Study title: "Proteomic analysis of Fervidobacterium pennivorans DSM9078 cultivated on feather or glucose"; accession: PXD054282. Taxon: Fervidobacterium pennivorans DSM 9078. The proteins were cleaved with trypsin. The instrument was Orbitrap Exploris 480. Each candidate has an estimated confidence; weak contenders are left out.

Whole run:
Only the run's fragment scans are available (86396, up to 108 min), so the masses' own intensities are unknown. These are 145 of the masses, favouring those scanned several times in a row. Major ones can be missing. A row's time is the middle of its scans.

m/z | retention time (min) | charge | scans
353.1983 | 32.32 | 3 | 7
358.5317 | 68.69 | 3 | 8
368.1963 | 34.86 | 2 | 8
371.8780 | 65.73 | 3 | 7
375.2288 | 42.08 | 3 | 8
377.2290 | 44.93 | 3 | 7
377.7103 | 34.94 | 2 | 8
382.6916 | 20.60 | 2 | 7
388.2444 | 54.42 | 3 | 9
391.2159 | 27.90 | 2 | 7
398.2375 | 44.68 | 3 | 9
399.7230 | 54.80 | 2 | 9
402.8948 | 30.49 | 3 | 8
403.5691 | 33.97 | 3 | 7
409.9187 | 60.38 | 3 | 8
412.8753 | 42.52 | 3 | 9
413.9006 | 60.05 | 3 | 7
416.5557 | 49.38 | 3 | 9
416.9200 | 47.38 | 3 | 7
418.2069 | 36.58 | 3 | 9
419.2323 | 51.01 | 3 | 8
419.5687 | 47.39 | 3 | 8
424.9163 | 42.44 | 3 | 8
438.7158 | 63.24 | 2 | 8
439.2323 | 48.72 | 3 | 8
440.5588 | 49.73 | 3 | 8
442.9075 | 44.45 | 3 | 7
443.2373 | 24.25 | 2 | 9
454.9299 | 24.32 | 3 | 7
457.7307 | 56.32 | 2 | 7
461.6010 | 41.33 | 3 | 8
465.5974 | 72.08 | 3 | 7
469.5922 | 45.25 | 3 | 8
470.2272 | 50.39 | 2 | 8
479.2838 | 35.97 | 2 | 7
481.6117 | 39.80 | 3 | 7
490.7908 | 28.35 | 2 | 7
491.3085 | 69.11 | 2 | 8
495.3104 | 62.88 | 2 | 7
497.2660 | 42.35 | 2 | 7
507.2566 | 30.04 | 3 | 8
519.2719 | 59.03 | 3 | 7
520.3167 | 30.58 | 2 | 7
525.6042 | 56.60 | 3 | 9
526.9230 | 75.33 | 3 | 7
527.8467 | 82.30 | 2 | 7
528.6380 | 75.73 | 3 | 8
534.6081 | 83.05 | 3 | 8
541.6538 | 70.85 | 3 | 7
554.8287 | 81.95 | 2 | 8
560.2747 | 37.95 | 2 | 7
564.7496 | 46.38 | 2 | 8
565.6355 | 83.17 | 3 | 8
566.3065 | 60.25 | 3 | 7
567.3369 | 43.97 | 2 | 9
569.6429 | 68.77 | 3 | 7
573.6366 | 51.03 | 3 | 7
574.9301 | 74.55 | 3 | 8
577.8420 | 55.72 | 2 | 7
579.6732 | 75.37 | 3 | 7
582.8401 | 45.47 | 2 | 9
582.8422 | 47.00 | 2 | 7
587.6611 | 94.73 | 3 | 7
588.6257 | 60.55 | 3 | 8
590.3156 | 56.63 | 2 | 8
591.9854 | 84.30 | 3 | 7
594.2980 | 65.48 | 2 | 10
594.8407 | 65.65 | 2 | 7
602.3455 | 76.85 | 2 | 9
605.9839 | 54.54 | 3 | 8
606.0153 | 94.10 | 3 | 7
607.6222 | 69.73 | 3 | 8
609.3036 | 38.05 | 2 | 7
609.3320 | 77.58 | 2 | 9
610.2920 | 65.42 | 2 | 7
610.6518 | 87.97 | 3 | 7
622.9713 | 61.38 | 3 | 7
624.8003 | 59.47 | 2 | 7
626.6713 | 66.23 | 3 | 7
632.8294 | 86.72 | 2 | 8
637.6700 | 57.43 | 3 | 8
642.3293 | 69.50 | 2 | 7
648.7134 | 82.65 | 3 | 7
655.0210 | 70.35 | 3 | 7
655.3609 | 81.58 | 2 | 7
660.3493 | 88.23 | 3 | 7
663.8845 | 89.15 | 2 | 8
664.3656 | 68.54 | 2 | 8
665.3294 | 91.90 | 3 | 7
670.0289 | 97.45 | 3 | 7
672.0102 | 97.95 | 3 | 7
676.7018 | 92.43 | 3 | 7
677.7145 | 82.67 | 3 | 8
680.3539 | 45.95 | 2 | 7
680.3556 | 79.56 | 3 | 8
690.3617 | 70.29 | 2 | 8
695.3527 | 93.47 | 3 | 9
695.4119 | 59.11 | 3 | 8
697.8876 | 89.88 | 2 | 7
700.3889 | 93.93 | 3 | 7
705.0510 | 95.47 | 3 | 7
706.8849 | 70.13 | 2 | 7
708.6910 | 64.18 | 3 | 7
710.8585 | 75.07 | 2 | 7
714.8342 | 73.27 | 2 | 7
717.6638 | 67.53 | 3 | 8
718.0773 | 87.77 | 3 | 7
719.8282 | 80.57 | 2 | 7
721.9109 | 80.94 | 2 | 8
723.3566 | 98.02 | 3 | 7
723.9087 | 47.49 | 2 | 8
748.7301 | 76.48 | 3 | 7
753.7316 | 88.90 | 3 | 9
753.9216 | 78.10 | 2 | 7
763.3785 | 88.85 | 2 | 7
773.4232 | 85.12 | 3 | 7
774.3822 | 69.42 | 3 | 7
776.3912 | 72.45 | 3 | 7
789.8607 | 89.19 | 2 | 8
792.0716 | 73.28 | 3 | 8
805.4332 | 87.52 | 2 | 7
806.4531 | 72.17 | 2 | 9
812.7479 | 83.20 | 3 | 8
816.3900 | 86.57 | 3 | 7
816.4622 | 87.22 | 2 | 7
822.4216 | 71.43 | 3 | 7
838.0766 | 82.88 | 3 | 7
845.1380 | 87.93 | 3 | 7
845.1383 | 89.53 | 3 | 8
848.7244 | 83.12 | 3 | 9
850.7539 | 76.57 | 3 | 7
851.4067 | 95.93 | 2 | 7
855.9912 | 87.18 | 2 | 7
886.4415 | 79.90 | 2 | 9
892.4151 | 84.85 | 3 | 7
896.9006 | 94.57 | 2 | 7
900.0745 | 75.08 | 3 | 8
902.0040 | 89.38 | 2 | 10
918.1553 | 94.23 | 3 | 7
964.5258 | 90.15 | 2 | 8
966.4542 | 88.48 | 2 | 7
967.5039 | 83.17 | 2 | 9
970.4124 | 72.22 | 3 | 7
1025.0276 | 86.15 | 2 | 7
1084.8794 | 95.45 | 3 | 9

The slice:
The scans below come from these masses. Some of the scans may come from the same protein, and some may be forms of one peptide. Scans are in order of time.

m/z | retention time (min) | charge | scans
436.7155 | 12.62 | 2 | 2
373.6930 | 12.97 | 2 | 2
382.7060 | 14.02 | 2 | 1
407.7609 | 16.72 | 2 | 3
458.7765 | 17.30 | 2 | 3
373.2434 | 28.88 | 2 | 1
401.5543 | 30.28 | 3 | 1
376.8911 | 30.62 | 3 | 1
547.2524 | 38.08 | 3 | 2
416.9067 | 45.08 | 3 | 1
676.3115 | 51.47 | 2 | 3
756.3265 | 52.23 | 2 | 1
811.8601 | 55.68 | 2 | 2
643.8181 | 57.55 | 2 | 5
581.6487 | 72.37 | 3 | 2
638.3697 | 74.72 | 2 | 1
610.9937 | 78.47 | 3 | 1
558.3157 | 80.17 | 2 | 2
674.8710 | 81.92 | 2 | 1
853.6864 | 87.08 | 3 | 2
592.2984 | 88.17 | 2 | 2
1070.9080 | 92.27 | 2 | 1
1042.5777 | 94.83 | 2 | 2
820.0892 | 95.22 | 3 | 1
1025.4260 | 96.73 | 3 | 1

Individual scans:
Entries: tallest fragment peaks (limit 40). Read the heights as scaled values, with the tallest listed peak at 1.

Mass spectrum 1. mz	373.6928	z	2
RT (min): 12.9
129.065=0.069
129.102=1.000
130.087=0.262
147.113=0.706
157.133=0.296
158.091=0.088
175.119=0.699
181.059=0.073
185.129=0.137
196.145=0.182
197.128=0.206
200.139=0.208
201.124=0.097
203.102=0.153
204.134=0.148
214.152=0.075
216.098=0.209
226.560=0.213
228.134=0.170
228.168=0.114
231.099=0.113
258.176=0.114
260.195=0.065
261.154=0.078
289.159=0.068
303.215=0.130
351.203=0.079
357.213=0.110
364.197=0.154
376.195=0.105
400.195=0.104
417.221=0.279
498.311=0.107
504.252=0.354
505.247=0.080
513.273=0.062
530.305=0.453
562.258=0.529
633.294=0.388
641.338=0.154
Peaks accounted for:
mz,ion
175.119,y1 +R
289.159,y2 +N
376.195,y3 +S
562.258,y5 +GE
633.294,y6 +A
185.129,b2 +LA
158.091,y1-NH3
157.133,a2
214.152,a3
Top candidate: LAGESNR - 99%
Source protein: Methyl-accepting chemotaxis protein (Ferpe_0433, H9UAN0)

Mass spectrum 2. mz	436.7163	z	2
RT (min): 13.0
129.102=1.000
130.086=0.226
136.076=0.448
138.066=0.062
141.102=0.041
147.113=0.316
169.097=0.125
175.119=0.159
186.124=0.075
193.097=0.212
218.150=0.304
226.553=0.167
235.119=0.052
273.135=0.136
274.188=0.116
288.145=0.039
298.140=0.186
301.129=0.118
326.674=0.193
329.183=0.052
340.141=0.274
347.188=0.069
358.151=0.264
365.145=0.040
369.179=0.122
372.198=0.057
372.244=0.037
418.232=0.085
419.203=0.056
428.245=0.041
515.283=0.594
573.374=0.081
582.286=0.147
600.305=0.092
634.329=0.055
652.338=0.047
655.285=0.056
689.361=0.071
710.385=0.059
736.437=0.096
Peaks accounted for:
mz,ion
147.113,y1 +K
218.150,y2 +A
347.188,y3 +E
418.232,y4 +A
515.283,y5 +P
652.338,y6 +H
326.674,y6^2+
358.151,b3 +GYH
655.285,b6 +PAE
129.102,y1-H2O
130.086,y1-NH3
329.183,y3-H2O
634.329,y6-H2O
340.141,b3-H2O
193.097,a2
141.102,internal-PA-CO
169.097,internal-PA
235.119,internal-HP
273.135,internal-YH-CO
298.140,internal-PAE
301.129,internal-YH
369.179,internal-PAEA
136.076,imm(Y)
Top candidate: GYHPAEAK - 99%
Source protein: NADH:ubiquinone oxidoreductase chain I-like protein (Ferpe_0348, H9UAE6)

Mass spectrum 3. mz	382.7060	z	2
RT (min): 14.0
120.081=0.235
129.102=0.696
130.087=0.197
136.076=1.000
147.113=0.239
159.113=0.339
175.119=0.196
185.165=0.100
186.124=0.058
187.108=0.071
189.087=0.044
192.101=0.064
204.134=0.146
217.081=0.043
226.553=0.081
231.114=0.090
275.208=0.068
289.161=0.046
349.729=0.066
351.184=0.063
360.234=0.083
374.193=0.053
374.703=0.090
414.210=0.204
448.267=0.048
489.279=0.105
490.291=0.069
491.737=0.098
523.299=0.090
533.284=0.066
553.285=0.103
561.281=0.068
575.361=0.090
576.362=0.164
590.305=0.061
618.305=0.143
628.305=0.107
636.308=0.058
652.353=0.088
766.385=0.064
Peaks accounted for:
mz,ion
147.113,y1 +K
204.134,y2 +G
414.210,b4
561.281,b5 +F
618.305,b6 +G
129.102,y1-H2O
130.087,y1-NH3
186.124,y2-H2O
187.108,y2-NH3
533.284,a5
590.305,a6
374.193,precursor-NH3^2+
120.081,imm(F)
Top candidate: RAGEFGK - 90%
Source protein: Methyl-accepting chemotaxis protein (Ferpe_0433, H9UAN0)

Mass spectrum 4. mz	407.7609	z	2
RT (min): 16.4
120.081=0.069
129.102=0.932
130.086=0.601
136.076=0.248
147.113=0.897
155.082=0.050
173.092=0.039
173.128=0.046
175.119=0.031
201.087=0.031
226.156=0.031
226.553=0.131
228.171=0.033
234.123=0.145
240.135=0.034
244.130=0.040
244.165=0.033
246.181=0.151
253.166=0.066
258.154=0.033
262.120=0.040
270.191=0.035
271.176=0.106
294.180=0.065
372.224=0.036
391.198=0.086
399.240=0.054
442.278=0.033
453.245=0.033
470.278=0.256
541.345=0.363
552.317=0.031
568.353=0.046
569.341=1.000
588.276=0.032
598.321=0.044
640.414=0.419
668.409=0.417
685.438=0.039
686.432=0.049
Peaks accounted for:
mz,ion
147.113,y1 +K
246.181,y2 +V
270.191,b2 +LR
569.341,b5 +EAV
668.409,b6 +V
129.102,y1-H2O
130.086,y1-NH3
228.171,y2-H2O
253.166,b2-NH3
453.245,b4-NH3
552.317,b5-NH3
541.345,a5
640.414,a6
173.092,internal-EA-CO
201.087,internal-EA
Top candidate: LREAVVK - 99%
Source protein: Transcription antitermination protein NusB (nusB, H9UAD2)

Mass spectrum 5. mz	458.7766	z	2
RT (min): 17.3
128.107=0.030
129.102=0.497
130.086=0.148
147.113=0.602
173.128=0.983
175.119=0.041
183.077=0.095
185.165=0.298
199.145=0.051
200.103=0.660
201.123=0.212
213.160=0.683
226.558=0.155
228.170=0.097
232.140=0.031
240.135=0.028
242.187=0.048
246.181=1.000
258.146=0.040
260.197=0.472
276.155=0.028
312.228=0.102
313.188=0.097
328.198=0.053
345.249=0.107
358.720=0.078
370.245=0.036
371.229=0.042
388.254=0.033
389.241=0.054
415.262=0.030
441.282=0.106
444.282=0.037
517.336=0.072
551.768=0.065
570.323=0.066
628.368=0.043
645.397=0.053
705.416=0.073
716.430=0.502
Peaks accounted for:
mz,ion
147.113,y1 +K
260.197,y2 +I
389.241,y3 +E
313.188,b3 +KPS
441.282,b4 +K
129.102,y1-H2O
130.086,y1-NH3
242.187,y2-H2O
371.229,y3-H2O
Top candidate: KPSKSEIK - 98%
Source protein: N-acetylneuraminate synthase (neuB, A0A7V4KC66)

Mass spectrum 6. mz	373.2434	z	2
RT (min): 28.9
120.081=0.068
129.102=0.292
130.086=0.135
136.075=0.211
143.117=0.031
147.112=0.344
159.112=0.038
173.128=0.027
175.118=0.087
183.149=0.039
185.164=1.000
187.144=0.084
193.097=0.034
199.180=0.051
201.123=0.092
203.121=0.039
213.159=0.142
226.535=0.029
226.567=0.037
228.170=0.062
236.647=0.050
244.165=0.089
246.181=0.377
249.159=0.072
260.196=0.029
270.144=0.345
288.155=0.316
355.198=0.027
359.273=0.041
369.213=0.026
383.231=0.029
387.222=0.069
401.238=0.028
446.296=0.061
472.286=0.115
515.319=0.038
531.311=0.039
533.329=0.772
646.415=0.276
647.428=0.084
Peaks accounted for:
mz,ion
147.112,y1 +K
246.181,y2 +V
446.296,y4 +SI
533.329,y5 +S
646.415,y6 +I
213.159,b2 +VI
387.222,b4 +SS
129.102,y1-H2O
130.086,y1-NH3
228.170,y2-H2O
515.319,y5-H2O
369.213,b4-H2O
185.164,a2
173.128,internal-IS-CO
201.123,internal-IS
270.144,internal-ISS-H2O
288.155,internal-ISS
401.238,internal-ISSI
Top candidate: VISSIVK - 99%
Source protein: Methyl-accepting chemotaxis protein (Ferpe_0433, H9UAN0)

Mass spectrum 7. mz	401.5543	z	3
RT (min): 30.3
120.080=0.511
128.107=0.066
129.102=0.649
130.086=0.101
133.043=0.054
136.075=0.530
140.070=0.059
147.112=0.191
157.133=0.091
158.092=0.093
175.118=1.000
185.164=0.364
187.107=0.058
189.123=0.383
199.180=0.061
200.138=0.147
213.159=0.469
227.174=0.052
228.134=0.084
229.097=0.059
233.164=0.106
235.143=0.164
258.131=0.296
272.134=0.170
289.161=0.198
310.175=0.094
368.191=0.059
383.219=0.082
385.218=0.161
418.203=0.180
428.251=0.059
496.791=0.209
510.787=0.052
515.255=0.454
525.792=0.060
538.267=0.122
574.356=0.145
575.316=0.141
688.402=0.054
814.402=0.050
Peaks accounted for:
mz,ion
175.118,y1 +R
289.161,y2 +N
418.203,y3 +E
515.255,y4 +P
258.131,y4^2+
814.402,y7 +GEL
575.316,b5
688.402,b6 +L
158.092,y1-NH3
272.134,y2-NH3
233.164,a2
428.251,internal-LKGE
120.080,imm(F)
Top candidate: FLKGELPENR - 99%
Source protein: B12-binding domain/radical SAM domain protein, MJ_1487 family (Ferpe_1261, H9UCU8)

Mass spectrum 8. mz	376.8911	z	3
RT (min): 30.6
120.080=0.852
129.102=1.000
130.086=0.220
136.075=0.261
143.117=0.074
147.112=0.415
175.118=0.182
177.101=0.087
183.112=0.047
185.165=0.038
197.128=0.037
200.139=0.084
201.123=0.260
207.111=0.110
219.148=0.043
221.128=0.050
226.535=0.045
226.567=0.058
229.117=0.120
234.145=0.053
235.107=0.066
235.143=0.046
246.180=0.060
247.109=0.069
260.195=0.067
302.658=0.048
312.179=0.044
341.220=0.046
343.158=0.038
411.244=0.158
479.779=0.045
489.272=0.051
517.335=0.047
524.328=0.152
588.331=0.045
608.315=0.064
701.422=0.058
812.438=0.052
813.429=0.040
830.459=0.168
Peaks accounted for:
mz,ion
147.112,y1 +K
246.180,y2 +V
588.331,y5 +NDL
701.422,y6 +I
830.459,y7 +E
479.779,y8^2+ +K
129.102,y1-H2O
130.086,y1-NH3
813.429,y7-NH3
143.117,a2
343.158,internal-IND
Top candidate: VAKEINDLVK - 99%
Source protein: Methyl-accepting chemotaxis protein (Ferpe_0433, H9UAN0)

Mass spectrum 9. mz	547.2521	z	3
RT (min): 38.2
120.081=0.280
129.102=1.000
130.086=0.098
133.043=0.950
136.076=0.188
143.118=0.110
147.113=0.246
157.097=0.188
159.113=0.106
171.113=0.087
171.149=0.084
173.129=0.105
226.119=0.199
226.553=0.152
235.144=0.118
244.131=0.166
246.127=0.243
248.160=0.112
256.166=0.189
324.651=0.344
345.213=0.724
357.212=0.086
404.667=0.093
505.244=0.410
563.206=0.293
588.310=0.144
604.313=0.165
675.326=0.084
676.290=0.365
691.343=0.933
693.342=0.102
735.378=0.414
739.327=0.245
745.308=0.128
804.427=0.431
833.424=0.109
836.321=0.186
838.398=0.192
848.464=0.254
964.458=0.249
Peaks accounted for:
mz,ion
147.113,y1 +K
248.160,y2 +T
345.213,y3 +P
505.244,y4 +C[Carbamidomethyl]
604.313,y5 +V
691.343,y6 +S
804.427,y7 +I
964.458,y8 +C[Carbamidomethyl]
563.206,b5
676.290,b6 +L
836.321,b7 +C[Carbamidomethyl]
129.102,y1-H2O
130.086,y1-NH3
133.043,a1
143.118,internal-GL-CO
171.113,internal-GL
Top candidate: C[Carbamidomethyl]KGC[Carbamidomethyl]GLC[Carbamidomethyl]ISVC[Carbamidomethyl]PTK - 99%
Source protein: NADH:ubiquinone oxidoreductase chain I-like protein (Ferpe_0348, H9UAE6)

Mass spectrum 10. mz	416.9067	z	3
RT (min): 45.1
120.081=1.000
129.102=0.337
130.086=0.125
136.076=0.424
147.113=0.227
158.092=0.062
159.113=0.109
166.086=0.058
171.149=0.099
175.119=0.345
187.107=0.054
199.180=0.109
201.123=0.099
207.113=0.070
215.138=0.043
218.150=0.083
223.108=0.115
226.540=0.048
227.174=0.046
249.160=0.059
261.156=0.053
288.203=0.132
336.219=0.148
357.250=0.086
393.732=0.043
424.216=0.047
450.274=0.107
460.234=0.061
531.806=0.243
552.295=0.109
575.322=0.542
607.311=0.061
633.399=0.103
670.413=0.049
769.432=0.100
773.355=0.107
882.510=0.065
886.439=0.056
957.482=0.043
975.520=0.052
Peaks accounted for:
mz,ion
175.119,y1 +R
288.203,y2 +L
336.219,y5^2+ +RNI
393.732,y6^2+ +D
450.274,y7^2+ +I
531.806,y8^2+ +Y
575.322,y9^2+ +S
187.107,b2 +VS
158.092,y1-NH3
769.432,y6-NH3
882.510,y7-NH3
159.113,a2
199.180,internal-IL-CO
227.174,internal-IL
136.076,imm(Y)
Top candidate: VSYIDRNILR - 99%
Source protein: Transcription antitermination protein NusB (nusB, H9UAD2)

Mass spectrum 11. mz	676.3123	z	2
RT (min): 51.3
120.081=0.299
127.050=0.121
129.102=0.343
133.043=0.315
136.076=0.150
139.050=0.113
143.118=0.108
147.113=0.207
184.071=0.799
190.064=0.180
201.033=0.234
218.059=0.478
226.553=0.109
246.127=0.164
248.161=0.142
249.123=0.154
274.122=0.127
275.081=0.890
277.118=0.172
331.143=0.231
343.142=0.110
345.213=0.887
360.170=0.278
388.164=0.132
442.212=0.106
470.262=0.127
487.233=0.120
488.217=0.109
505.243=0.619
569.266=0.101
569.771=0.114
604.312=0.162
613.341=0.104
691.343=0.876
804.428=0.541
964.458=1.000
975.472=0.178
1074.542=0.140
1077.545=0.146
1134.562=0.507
Relative to scan 9, the neutral mass is about 288.12 Da lighter. Shared peaks include that scan's y1, y2, y3, y4, y5, y6, y7 and y8. Shifted by that mass: scan 9's b5 to 275.081 (b3 here), b6 to 388.164 (b4 here).
Peaks accounted for:
mz,ion
147.113,y1 +K
248.161,y2 +T
345.213,y3 +P
505.243,y4 +C[Carbamidomethyl]
604.312,y5 +V
691.343,y6 +S
804.428,y7 +I
964.458,y8 +C[Carbamidomethyl]
1077.545,y9 +L
1134.562,y10 +G
218.059,b2 +GC[Carbamidomethyl]
275.081,b3 +G
388.164,b4 +L
129.102,y1-H2O
487.233,y4-H2O
488.217,y4-NH3
190.064,a2
360.170,a4
246.127,internal-LC[Carbamidomethyl]-CO
274.122,internal-LC[Carbamidomethyl]
331.143,internal-C[Carbamidomethyl]GL
133.043,imm(C(cam))
Top candidate: GC[Carbamidomethyl]GLC[Carbamidomethyl]ISVC[Carbamidomethyl]PTK - 99%
Source protein: NADH:ubiquinone oxidoreductase chain I-like protein (Ferpe_0348, H9UAE6)

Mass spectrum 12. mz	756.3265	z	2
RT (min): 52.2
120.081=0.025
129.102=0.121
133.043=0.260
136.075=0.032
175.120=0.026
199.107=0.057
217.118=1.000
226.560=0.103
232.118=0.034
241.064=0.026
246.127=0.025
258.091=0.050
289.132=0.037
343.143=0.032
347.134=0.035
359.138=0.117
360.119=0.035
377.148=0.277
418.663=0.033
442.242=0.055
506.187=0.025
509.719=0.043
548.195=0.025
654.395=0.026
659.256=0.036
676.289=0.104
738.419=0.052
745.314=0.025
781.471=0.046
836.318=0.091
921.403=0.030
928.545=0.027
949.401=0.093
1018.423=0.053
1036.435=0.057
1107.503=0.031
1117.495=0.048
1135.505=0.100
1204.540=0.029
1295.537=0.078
Compared with scan 9, this peptide measures about 128.10 Da lighter. Shared peaks include scan 9's b6 and b7. Moved by the same mass: that scan's y3 to 217.118 (y2 here), y4 to 377.148 (y3 here).
Peaks accounted for:
mz,ion
217.118,y2 +PT
377.148,y3 +C[Carbamidomethyl]
289.132,b2 +C[Carbamidomethyl]K
506.187,b4 +GC[Carbamidomethyl]
676.289,b6 +GL
836.318,b7 +C[Carbamidomethyl]
418.663,b7^2+
949.401,b8 +I
1036.435,b9 +S
1135.505,b10 +V
1295.537,b11 +C[Carbamidomethyl]
199.107,y2-H2O
359.138,y3-H2O
659.256,b6-NH3
1018.423,b9-H2O
509.719,b9-H2O^2+
1117.495,b10-H2O
133.043,a1
921.403,a8
1107.503,a10
258.091,internal-C[Carbamidomethyl]P
Top candidate: C[Carbamidomethyl]KGC[Carbamidomethyl]GLC[Carbamidomethyl]ISVC[Carbamidomethyl]PT - 99%
Source protein: NADH:ubiquinone oxidoreductase chain I-like protein (Ferpe_0348, H9UAE6)

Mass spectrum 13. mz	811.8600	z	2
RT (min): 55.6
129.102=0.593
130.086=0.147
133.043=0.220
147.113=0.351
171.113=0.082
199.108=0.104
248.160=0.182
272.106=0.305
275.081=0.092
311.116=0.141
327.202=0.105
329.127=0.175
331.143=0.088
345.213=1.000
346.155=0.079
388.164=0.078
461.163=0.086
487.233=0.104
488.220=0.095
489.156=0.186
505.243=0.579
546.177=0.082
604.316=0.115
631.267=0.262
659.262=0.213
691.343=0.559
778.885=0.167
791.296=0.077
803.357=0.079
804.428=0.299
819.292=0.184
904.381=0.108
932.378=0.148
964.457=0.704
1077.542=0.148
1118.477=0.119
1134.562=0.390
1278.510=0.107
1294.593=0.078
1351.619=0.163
Compared with scan 9, this peptide measures about 17.03 Da lighter. The peaks in common include scan 9's y1, y2, y3, y4, y5, y6, y7 and y8. Moved by the same mass: that scan's b5 to 546.177, b6 to 659.262, b7 to 819.292.
Peaks accounted for:
mz,ion
147.113,y1 +K
248.160,y2 +T
345.213,y3 +P
505.243,y4 +C[Carbamidomethyl]
604.316,y5 +V
691.343,y6 +S
804.428,y7 +I
964.457,y8 +C[Carbamidomethyl]
1077.542,y9 +L
1134.562,y10 +G
1294.593,y11 +C[Carbamidomethyl]
1351.619,y12 +G
272.106,b2 +C[Pyro-carbamidomethyl]K
329.127,b3 +G
489.156,b4 +C[Carbamidomethyl]
546.177,b5 +G
659.262,b6 +L
819.292,b7 +C[Carbamidomethyl]
932.378,b8 +I
1118.477,b10 +SV
1278.510,b11 +C[Carbamidomethyl]
129.102,y1-H2O
130.086,y1-NH3
327.202,y3-H2O
487.233,y4-H2O
488.220,y4-NH3
311.116,b3-H2O
461.163,a4
631.267,a6
791.296,a7
904.381,a8
171.113,internal-GL
199.108,internal-PT
275.081,internal-GC[Carbamidomethyl]G
331.143,internal-C[Carbamidomethyl]GL
346.155,internal-KGC[Carbamidomethyl]
388.164,internal-GC[Carbamidomethyl]GL
133.043,imm(C(cam))
Top candidate: C[Pyro-carbamidomethyl]KGC[Carbamidomethyl]GLC[Carbamidomethyl]ISVC[Carbamidomethyl]PTK - 75%; else none of these - 25%
Source protein: NADH:ubiquinone oxidoreductase chain I-like protein (Ferpe_0348, H9UAE6), if the peptide is right

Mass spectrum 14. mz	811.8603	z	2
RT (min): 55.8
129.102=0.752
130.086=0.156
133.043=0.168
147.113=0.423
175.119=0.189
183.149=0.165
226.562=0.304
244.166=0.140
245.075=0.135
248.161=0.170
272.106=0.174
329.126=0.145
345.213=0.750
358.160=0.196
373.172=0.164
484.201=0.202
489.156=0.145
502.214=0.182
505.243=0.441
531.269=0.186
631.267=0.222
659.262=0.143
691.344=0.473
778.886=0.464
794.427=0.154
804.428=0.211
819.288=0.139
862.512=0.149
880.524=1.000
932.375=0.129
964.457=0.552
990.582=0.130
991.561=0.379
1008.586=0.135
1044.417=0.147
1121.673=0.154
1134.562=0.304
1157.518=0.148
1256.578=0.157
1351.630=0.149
Relative to scan 9, the neutral mass is about 17.03 Da lighter. Recurring here: that scan's y1, y2, y3, y4, y6, y7 and y8. Shifted by that mass: that scan's b6 to 659.262, b7 to 819.288.
Peaks accounted for:
mz,ion
147.113,y1 +K
248.161,y2 +T
345.213,y3 +P
505.243,y4 +C[Carbamidomethyl]
691.344,y6 +SV
804.428,y7 +I
964.457,y8 +C[Carbamidomethyl]
1134.562,y10 +GL
1351.630,y12 +GC[Carbamidomethyl]
272.106,b2 +C[Pyro-carbamidomethyl]K
329.126,b3 +G
489.156,b4 +C[Carbamidomethyl]
659.262,b6 +GL
819.288,b7 +C[Carbamidomethyl]
932.375,b8 +I
129.102,y1-H2O
130.086,y1-NH3
631.267,a6
133.043,imm(C(cam))
Top candidate: C[Pyro-carbamidomethyl]KGC[Carbamidomethyl]GLC[Carbamidomethyl]ISVC[Carbamidomethyl]PTK - 75%; else none of these - 25%
Source protein: NADH:ubiquinone oxidoreductase chain I-like protein (Ferpe_0348, H9UAE6), if the peptide is right

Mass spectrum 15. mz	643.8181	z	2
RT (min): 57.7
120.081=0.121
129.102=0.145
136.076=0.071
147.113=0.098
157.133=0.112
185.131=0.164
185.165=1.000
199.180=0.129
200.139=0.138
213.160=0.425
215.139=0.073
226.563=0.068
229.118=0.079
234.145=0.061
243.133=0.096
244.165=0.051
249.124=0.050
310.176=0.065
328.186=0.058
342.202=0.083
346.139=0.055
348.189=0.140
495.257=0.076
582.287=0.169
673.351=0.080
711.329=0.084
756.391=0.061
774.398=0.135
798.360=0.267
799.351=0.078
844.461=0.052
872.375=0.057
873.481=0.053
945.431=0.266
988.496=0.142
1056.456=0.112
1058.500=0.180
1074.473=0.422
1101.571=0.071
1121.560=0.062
Peaks accounted for:
mz,ion
147.113,y1 +K
234.145,y2 +S
348.189,y3 +N
495.257,y4 +F
582.287,y5 +S
711.329,y6 +E
798.360,y7 +S
945.431,y8 +F
1074.473,y9 +E
213.160,b2 +VI
342.202,b3 +E
129.102,y1-H2O
1056.456,y9-H2O
185.165,a2
215.139,internal-IE-CO
243.133,internal-IE
120.081,imm(F)
Top candidate: VIEFSESFNSK - 99%
Source protein: NADH:ubiquinone oxidoreductase chain I-like protein (Ferpe_0348, H9UAE6)

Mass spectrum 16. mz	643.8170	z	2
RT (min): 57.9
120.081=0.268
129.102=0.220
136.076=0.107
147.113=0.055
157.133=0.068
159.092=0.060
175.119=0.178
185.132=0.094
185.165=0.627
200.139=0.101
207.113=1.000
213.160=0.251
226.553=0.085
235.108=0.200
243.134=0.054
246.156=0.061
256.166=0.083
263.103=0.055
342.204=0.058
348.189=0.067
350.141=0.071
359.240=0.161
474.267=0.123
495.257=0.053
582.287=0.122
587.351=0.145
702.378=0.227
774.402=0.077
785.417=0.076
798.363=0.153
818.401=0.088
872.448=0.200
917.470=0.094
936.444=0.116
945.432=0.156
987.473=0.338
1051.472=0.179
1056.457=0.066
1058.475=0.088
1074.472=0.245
The same precursor as scan 15 and at about the same time. Recurring here: scan 15's b3, y1, y3, y4, y5, y7, y8 and y9.
Peaks accounted for:
mz,ion
147.113,y1 +K
348.189,y3 +NS
495.257,y4 +F
582.287,y5 +S
798.363,y7 +SE
945.432,y8 +F
1074.472,y9 +E
213.160,b2 +VI
342.204,b3 +E
129.102,y1-H2O
1056.457,y9-H2O
185.165,a2
120.081,imm(F)
Top candidate: VIEFSESFNSK - 99%
Source protein: NADH:ubiquinone oxidoreductase chain I-like protein (Ferpe_0348, H9UAE6)
Apparently also in the isolation window: SFDSM[Oxidation]DLDLAR (2+, m/z 643.29): y1 175.119, b2 235.108, y2 246.156, y3 359.240, y4 474.267, y5 587.351, y6 702.378, y8 936.444, y9 1051.472

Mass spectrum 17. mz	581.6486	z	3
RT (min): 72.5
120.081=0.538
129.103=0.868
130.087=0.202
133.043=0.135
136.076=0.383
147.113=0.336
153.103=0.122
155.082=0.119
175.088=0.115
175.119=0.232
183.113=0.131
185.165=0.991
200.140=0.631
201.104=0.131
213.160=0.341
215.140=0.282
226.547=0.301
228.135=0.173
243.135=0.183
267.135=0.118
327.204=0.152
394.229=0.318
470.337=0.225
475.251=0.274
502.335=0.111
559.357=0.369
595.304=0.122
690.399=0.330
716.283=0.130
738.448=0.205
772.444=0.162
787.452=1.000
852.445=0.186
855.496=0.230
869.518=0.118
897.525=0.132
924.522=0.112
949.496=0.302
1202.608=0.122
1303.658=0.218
Peaks accounted for:
mz,ion
147.113,y1 +K
738.448,y6
924.522,y8 +DA
1202.608,y10 +DY
1303.658,y11 +T
213.160,b2 +LV
327.204,b3 +N
129.103,y1-H2O
130.087,y1-NH3
185.165,a2
136.076,imm(Y)
Top candidate: LVNITDYDAHVLLEK - 99%
Source protein: 4-diphosphocytidyl-2-C-methyl-D-erythritol kinase (ispE, H9UES8)
Apparently also in the isolation window: IKNTGLVEVPMGITLR (3+, m/z 581.01): y1 175.119, y4 502.335, y5 559.357, y6 690.399, y7 787.452, b8 855.496

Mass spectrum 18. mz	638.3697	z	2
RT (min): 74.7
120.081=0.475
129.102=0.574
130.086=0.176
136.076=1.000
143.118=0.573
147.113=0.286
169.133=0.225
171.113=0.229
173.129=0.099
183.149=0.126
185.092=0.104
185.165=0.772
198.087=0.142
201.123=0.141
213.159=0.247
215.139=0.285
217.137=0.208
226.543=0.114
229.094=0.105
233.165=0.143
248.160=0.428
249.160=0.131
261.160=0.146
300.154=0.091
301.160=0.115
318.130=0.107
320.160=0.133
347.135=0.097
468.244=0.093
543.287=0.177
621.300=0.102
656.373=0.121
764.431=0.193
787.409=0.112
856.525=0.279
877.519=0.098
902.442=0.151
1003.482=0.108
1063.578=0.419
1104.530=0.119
Peaks accounted for:
mz,ion
147.113,y1 +K
764.431,y6
877.519,y7 +I
1063.578,y9 +GE
213.159,b2 +LV
129.102,y1-H2O
130.086,y1-NH3
185.165,a2
300.154,internal-GEI
120.081,imm(F)
Top candidate: LVGEIFQTLQK - 90%
Source protein: Methyl-accepting chemotaxis protein (Ferpe_0433, H9UAN0)

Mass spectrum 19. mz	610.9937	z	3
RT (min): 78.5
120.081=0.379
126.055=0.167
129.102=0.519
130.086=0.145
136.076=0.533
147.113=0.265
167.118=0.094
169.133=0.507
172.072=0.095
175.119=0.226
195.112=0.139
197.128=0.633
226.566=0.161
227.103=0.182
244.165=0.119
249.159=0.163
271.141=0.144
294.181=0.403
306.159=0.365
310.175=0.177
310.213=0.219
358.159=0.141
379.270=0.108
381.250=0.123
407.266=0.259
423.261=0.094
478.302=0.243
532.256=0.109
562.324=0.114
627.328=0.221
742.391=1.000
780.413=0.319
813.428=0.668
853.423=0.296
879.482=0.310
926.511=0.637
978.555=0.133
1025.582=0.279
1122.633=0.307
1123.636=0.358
Peaks accounted for:
mz,ion
147.113,y1 +K
310.175,y2 +Y
423.261,y3 +L
780.413,y6 +DEL
879.482,y7 +V
978.555,y8 +V
172.072,b2 +NG
271.141,b3 +V
627.328,b6 +KPM
853.423,b8 +PE
129.102,y1-H2O
130.086,y1-NH3
358.159,internal-DEL
136.076,imm(Y)
Top candidate: NGVKPMPEVVDELLYK - 99%
Source protein: B12-binding domain/radical SAM domain protein, MJ_1487 family (Ferpe_1261, H9UCU8)

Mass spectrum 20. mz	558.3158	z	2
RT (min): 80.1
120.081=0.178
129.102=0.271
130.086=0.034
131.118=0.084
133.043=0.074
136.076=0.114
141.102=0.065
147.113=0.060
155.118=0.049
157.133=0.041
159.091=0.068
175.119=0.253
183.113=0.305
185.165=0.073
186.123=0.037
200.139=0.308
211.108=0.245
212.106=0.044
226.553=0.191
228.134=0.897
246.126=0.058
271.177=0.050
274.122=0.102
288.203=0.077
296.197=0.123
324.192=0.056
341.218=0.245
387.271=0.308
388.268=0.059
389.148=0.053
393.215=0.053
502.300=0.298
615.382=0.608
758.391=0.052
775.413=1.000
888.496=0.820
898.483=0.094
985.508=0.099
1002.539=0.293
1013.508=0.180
Peaks accounted for:
mz,ion
175.119,y1 +R
288.203,y2 +L
387.271,y3 +V
502.300,y4 +D
615.382,y5 +L
775.413,y6 +C[Carbamidomethyl]
888.496,y7 +L
1002.539,y8 +N
228.134,b2 +LN
341.218,b3 +L
271.177,y2-NH3
758.391,y6-NH3
985.508,y8-NH3
211.108,b2-NH3
324.192,b3-NH3
200.139,a2
246.126,internal-LC[Carbamidomethyl]-CO
274.122,internal-LC[Carbamidomethyl]
389.148,internal-C[Carbamidomethyl]LD
133.043,imm(C(cam))
Top candidate: LNLC[Carbamidomethyl]LDVLR - 99%
Source protein: 4-diphosphocytidyl-2-C-methyl-D-erythritol kinase (ispE, H9UES8)

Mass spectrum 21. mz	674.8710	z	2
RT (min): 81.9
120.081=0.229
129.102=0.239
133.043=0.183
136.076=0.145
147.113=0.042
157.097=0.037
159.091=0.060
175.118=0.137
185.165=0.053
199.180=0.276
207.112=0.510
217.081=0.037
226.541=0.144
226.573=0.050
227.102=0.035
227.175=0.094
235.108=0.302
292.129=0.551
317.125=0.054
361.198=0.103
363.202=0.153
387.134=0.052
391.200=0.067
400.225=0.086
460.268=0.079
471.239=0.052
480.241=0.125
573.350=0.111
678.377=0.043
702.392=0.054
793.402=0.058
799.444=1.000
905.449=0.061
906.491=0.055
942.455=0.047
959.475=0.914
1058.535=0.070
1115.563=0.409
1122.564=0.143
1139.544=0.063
Peaks accounted for:
mz,ion
147.113,y1 +K
678.377,y6
793.402,y7 +D
906.491,y8 +I
1122.564,y10 +SE
227.175,b2 +LI
129.102,y1-H2O
199.180,a2
120.081,imm(F)
Top candidate: LISEIDAFELAK - 90%
Source protein: 4-diphosphocytidyl-2-C-methyl-D-erythritol kinase (ispE, H9UES8)

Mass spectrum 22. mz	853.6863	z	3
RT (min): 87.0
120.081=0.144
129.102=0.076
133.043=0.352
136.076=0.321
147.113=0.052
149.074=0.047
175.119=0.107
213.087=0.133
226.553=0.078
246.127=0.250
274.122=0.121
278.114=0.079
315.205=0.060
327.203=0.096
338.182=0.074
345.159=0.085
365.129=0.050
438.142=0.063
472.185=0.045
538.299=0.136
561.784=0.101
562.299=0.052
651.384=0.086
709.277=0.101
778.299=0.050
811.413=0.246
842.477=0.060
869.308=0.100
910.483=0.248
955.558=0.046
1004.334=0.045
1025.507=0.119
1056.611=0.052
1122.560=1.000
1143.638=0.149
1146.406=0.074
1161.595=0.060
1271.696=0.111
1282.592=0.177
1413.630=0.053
Peaks accounted for:
mz,ion
175.119,y1 +R
338.182,y2 +Y
538.299,y4 +TV
651.384,y5 +I
811.413,y6 +C[Carbamidomethyl]
910.483,y7 +V
1025.507,y8 +D
1122.560,y9 +P
561.784,y9^2+
1282.592,y10 +C[Carbamidomethyl]
1413.630,y11 +M
274.122,b2 +C[Carbamidomethyl]I
345.159,b3 +A
709.277,b6 +C[Carbamidomethyl]GF
869.308,b7 +C[Carbamidomethyl]
1146.406,b9 +YN
133.043,a1
246.127,a2
213.087,internal-PD
278.114,internal-YN
365.129,internal-C[Carbamidomethyl]GF
438.142,internal-C[Carbamidomethyl]YN
472.185,internal-C[Carbamidomethyl]PDV
120.081,imm(F)
136.076,imm(Y)
Top candidate: C[Carbamidomethyl]IAC[Carbamidomethyl]GFC[Carbamidomethyl]YNMC[Carbamidomethyl]PDVC[Carbamidomethyl]ITVYR - 99%
Source protein: NADH:ubiquinone oxidoreductase chain I-like protein (Ferpe_0348, H9UAE6)

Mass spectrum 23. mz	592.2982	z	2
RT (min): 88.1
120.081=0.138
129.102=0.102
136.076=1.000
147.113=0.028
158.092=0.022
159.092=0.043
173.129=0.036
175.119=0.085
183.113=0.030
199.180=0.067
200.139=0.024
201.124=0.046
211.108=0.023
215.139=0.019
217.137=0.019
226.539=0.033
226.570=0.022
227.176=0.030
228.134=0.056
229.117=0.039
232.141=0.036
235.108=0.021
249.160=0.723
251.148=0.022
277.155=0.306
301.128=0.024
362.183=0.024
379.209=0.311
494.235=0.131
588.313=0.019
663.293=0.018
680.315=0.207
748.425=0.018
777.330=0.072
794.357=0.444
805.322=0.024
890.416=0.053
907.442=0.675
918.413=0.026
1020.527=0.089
Peaks accounted for:
mz,ion
175.119,y1 +R
232.141,y2 +G
379.209,y3 +F
494.235,y4 +D
680.315,y5 +W
794.357,y6 +N
907.442,y7 +L
1020.527,y8 +L
277.155,b2 +YL
158.092,y1-NH3
362.183,y3-NH3
663.293,y5-NH3
777.330,y6-NH3
890.416,y7-NH3
249.160,a2
199.180,internal-LL-CO
200.139,internal-LN-CO
227.176,internal-LL
228.134,internal-LN
301.128,internal-NW
120.081,imm(F)
136.076,imm(Y)
159.092,imm(W)
Top candidate: YLLNWDFGR - 99%
Source protein: Transcription antitermination protein NusB (nusB, H9UAD2)

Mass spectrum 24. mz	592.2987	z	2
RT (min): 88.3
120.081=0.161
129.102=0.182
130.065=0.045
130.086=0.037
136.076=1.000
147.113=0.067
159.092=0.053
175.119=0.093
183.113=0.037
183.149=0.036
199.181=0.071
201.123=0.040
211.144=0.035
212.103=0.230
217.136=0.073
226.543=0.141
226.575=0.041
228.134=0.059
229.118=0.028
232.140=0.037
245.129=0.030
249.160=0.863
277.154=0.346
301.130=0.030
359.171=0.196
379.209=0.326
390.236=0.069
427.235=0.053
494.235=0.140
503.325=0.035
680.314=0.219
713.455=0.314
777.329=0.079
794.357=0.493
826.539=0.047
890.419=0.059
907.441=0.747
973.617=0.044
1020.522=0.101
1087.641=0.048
The same precursor as scan 23 and at about the same time. Shared peaks include scan 23's y1, y2, y3, y4, y5, y6, y7 and y8.
Peaks accounted for:
mz,ion
175.119,y1 +R
232.140,y2 +G
379.209,y3 +F
494.235,y4 +D
680.314,y5 +W
794.357,y6 +N
907.441,y7 +L
1020.522,y8 +L
277.154,b2 +YL
390.236,b3 +L
777.329,y6-NH3
890.419,y7-NH3
249.160,a2
228.134,internal-LN
301.130,internal-NW
120.081,imm(F)
136.076,imm(Y)
159.092,imm(W)
Top candidate: YLLNWDFGR - 99%
Source protein: Transcription antitermination protein NusB (nusB, H9UAD2)

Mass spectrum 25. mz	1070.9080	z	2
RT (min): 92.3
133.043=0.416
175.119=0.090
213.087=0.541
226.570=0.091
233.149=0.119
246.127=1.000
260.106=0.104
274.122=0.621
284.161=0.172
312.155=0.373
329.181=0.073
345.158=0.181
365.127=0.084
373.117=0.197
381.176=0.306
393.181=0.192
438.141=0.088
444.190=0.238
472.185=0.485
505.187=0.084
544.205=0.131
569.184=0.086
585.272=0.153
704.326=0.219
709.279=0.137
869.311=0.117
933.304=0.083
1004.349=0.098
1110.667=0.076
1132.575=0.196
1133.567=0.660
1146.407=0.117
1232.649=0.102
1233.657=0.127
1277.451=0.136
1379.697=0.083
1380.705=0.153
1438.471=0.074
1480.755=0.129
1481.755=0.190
Against scan 22, this peptide measures about 418.24 Da lighter. Shared peaks include scan 22's b2, b3, b6, b7 and b9. Moved by the same mass: scan 22's y5 to 233.149 (y2 here), y6 to 393.181 (y3 here), y9 to 704.326 (y6 here).
Peaks accounted for:
mz,ion
233.149,y2 +IT
393.181,y3 +C[Carbamidomethyl]
704.326,y6 +PDV
274.122,b2 +C[Carbamidomethyl]I
345.158,b3 +A
505.187,b4 +C[Carbamidomethyl]
709.279,b6 +GF
869.311,b7 +C[Carbamidomethyl]
1146.407,b9 +YN
1277.451,b10 +M
544.205,b5-H2O
133.043,a1
246.127,a2
213.087,internal-PD
260.106,internal-VC[Carbamidomethyl]
312.155,internal-PDV
365.127,internal-C[Carbamidomethyl]GF
373.117,internal-C[Carbamidomethyl]PD
438.141,internal-C[Carbamidomethyl]YN
472.185,internal-C[Carbamidomethyl]PDV
569.184,internal-C[Carbamidomethyl]YNM
585.272,internal-PDVC[Carbamidomethyl]I
Top candidate: C[Carbamidomethyl]IAC[Carbamidomethyl]GFC[Carbamidomethyl]YNMC[Carbamidomethyl]PDVC[Carbamidomethyl]IT - 99%
Source protein: NADH:ubiquinone oxidoreductase chain I-like protein (Ferpe_0348, H9UAE6)

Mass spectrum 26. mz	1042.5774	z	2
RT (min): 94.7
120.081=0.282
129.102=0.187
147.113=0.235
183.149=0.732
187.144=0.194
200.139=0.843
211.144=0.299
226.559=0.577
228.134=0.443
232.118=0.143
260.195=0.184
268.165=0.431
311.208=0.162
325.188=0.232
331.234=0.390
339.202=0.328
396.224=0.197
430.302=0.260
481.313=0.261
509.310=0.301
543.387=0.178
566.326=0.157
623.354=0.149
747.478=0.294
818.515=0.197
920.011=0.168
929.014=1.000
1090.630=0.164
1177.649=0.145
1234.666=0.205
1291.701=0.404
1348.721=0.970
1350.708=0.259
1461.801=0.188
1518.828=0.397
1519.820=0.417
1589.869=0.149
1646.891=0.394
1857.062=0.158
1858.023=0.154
Peaks accounted for:
mz,ion
147.113,y1 +K
260.195,y2 +L
331.234,y3 +A
430.302,y4 +V
543.387,y5 +L
747.478,y7 +GF
818.515,y8 +A
1090.630,y11 +SNA
1177.649,y12 +S
1234.666,y13 +G
1291.701,y14 +G
1348.721,y15 +G
1461.801,y16 +L
1518.828,y17 +G
1589.869,y18 +A
1646.891,y19 +G
929.014,y21^2+ +PI
228.134,b2 +NI
325.188,b3 +P
566.326,b6 +IGA
623.354,b7 +G
129.102,y1-H2O
920.011,y21-H2O^2+
200.139,a2
183.149,internal-IP-CO
211.144,internal-IP
268.165,internal-PIG
339.202,internal-PIGA
396.224,internal-PIGAG
509.310,internal-PIGAGL
120.081,imm(F)
1519.820,y17 isotope
Top candidate: NIPIGAGLGGGSSNAAGFLVALK - 99%
Source protein: 4-diphosphocytidyl-2-C-methyl-D-erythritol kinase (ispE, H9UES8)

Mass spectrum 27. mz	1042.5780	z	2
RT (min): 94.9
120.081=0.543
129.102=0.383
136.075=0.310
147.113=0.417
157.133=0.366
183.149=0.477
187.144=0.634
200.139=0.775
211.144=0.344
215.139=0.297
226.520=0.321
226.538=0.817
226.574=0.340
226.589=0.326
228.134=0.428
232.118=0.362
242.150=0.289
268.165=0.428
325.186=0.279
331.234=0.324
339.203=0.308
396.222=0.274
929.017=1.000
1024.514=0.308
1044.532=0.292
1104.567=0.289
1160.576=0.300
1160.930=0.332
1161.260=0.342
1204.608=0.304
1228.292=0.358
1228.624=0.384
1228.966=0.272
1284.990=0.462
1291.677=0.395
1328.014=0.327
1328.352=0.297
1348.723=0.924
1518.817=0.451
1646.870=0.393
Same precursor as scan 26 and at about the same time. The peaks in common include scan 26's b2, b3, y1, y3, y15, y17, y19 and y21^2+.
Peaks accounted for:
mz,ion
147.113,y1 +K
331.234,y3 +AL
1348.723,y15
1518.817,y17 +GL
1646.870,y19 +GA
929.017,y21^2+ +PI
228.134,b2 +NI
325.186,b3 +P
129.102,y1-H2O
200.139,a2
242.150,internal-IGA
268.165,internal-PIG
339.203,internal-PIGA
396.222,internal-PIGAG
120.081,imm(F)
Top candidate: NIPIGAGLGGGSSNAAGFLVALK - 90%
Source protein: 4-diphosphocytidyl-2-C-methyl-D-erythritol kinase (ispE, H9UES8)

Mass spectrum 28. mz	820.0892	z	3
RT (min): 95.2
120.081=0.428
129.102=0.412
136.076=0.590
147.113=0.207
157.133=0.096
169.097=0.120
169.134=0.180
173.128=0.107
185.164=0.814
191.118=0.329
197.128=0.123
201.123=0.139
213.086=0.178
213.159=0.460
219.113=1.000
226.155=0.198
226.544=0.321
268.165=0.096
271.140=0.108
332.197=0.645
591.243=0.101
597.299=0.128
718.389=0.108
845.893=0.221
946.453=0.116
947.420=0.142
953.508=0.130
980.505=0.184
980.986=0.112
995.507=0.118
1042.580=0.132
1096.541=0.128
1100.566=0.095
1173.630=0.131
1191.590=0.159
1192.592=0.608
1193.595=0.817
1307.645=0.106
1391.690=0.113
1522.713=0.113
Peaks accounted for: none made
Top candidate: unassigned

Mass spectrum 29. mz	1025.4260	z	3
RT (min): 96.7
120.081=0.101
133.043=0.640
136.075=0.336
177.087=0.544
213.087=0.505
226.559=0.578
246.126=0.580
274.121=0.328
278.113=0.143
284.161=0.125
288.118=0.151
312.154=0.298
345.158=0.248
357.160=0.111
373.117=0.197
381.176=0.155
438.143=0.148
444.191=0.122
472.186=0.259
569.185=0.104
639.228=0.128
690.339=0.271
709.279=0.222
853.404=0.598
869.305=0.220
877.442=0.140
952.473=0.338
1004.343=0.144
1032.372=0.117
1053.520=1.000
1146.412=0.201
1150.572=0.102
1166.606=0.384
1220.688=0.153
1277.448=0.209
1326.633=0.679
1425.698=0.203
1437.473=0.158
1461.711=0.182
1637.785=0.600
Compared with scan 22, this peptide measures about 515.22 Da heavier. Recurring here: scan 22's b2, b3, b6, b7 and b9. Moved by the same mass: that scan's y1 to 690.339 (y6 here), y2 to 853.404 (y7 here), y4 to 1053.520 (y9 here), y5 to 1166.606 (y10 here), y6 to 1326.633 (y11 here).
Peaks accounted for:
mz,ion
177.087,y2 +SA
690.339,y6
853.404,y7 +Y
952.473,y8 +V
1053.520,y9 +T
1166.606,y10 +I
1326.633,y11 +C[Carbamidomethyl]
1425.698,y12 +V
1637.785,y14 +PD
274.121,b2 +C[Carbamidomethyl]I
345.158,b3 +A
709.279,b6 +C[Carbamidomethyl]GF
869.305,b7 +C[Carbamidomethyl]
1032.372,b8 +Y
1146.412,b9 +N
1277.448,b10 +M
1437.473,b11 +C[Carbamidomethyl]
288.118,y3-H2O
133.043,a1
246.126,a2
213.087,internal-PD
278.113,internal-YN
312.154,internal-PDV
373.117,internal-C[Carbamidomethyl]PD
438.143,internal-C[Carbamidomethyl]YN
472.186,internal-C[Carbamidomethyl]PDV
569.185,internal-C[Carbamidomethyl]YNM
120.081,imm(F)
136.075,imm(Y)
Top candidate: C[Carbamidomethyl]IAC[Carbamidomethyl]GFC[Carbamidomethyl]YNMC[Carbamidomethyl]PDVC[Carbamidomethyl]ITVYREVESA - 99%
Source protein: NADH:ubiquinone oxidoreductase chain I-like protein (Ferpe_0348, H9UAE6)

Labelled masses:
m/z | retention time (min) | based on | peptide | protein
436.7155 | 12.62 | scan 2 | GYHPAEAK | NADH:ubiquinone oxidoreductase chain I-like protein (H9UAE6)
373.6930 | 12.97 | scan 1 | LAGESNR | Methyl-accepting chemotaxis protein (H9UAN0)
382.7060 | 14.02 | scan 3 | RAGEFGK | Methyl-accepting chemotaxis protein (H9UAN0)
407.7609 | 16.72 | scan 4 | LREAVVK | nusB
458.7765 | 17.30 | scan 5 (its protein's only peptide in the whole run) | KPSKSEIK | neuB (rests on one peptide)
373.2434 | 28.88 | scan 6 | VISSIVK | Methyl-accepting chemotaxis protein (H9UAN0)
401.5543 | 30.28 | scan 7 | FLKGELPENR | B12-binding domain/radical SAM domain protein, MJ_1487 family (H9UCU8)
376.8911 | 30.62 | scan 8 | VAKEINDLVK | Methyl-accepting chemotaxis protein (H9UAN0)
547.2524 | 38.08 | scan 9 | C[Carbamidomethyl]KGC[Carbamidomethyl]GLC[Carbamidomethyl]ISVC[Carbamidomethyl]PTK | NADH:ubiquinone oxidoreductase chain I-like protein (H9UAE6)
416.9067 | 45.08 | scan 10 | VSYIDRNILR | nusB
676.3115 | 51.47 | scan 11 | GC[Carbamidomethyl]GLC[Carbamidomethyl]ISVC[Carbamidomethyl]PTK | NADH:ubiquinone oxidoreductase chain I-like protein (H9UAE6)
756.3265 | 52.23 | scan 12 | C[Carbamidomethyl]KGC[Carbamidomethyl]GLC[Carbamidomethyl]ISVC[Carbamidomethyl]PT | NADH:ubiquinone oxidoreductase chain I-like protein (H9UAE6)
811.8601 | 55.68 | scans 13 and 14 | C[Pyro-carbamidomethyl]KGC[Carbamidomethyl]GLC[Carbamidomethyl]ISVC[Carbamidomethyl]PTK (uncertain) | NADH:ubiquinone oxidoreductase chain I-like protein (H9UAE6), if the peptide is right
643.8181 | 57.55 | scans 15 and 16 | VIEFSESFNSK | NADH:ubiquinone oxidoreductase chain I-like protein (H9UAE6)
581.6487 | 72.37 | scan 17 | LVNITDYDAHVLLEK | ispE
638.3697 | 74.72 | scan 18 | LVGEIFQTLQK | Methyl-accepting chemotaxis protein (H9UAN0)
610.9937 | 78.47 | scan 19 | NGVKPMPEVVDELLYK | B12-binding domain/radical SAM domain protein, MJ_1487 family (H9UCU8)
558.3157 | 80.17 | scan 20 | LNLC[Carbamidomethyl]LDVLR | ispE
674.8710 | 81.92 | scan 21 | LISEIDAFELAK | ispE
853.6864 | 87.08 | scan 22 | C[Carbamidomethyl]IAC[Carbamidomethyl]GFC[Carbamidomethyl]YNMC[Carbamidomethyl]PDVC[Carbamidomethyl]ITVYR | NADH:ubiquinone oxidoreductase chain I-like protein (H9UAE6)
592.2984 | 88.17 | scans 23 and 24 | YLLNWDFGR | nusB
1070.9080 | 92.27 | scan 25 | C[Carbamidomethyl]IAC[Carbamidomethyl]GFC[Carbamidomethyl]YNMC[Carbamidomethyl]PDVC[Carbamidomethyl]IT | NADH:ubiquinone oxidoreductase chain I-like protein (H9UAE6)
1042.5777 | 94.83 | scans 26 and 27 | NIPIGAGLGGGSSNAAGFLVALK | ispE
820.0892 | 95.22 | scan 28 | unknown | -
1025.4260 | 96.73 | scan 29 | C[Carbamidomethyl]IAC[Carbamidomethyl]GFC[Carbamidomethyl]YNMC[Carbamidomethyl]PDVC[Carbamidomethyl]ITVYREVESA | NADH:ubiquinone oxidoreductase chain I-like protein (H9UAE6)

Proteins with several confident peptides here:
- Scans 1, 3, 6, 8 and 18: 5 peptides of Methyl-accepting chemotaxis protein (Ferpe_0433, H9UAN0). These scans cover residues 148-154, 166-182, 197-207 and 264-270 of its 280 residues.
- Scans 2, 9, 11, 12, 15, 16, 22, 25 and 29: 8 peptides of NADH:ubiquinone oxidoreductase chain I-like protein (Ferpe_0348, H9UAE6). These scans cover residues 15-47 and 52-76 of its 76 residues. Scans 13 and 14 may belong here too.
- Scans 4, 10, 23 and 24: 3 peptides of Transcription antitermination protein NusB (nusB, H9UAD2). These scans cover residues 8-14 and 67-85 of its 141 residues.
- Scans 7 and 19: 2 peptides of B12-binding domain/radical SAM domain protein, MJ_1487 family (Ferpe_1261, H9UCU8). These scans cover residues 112-121 and 208-223 of its 399 residues.
- Scans 17, 20, 21, 26 and 27: 4 peptides of 4-diphosphocytidyl-2-C-methyl-D-erythritol kinase (ispE, H9UES8). These scans cover residues 15-23, 75-112 and 116-127 of its 269 residues.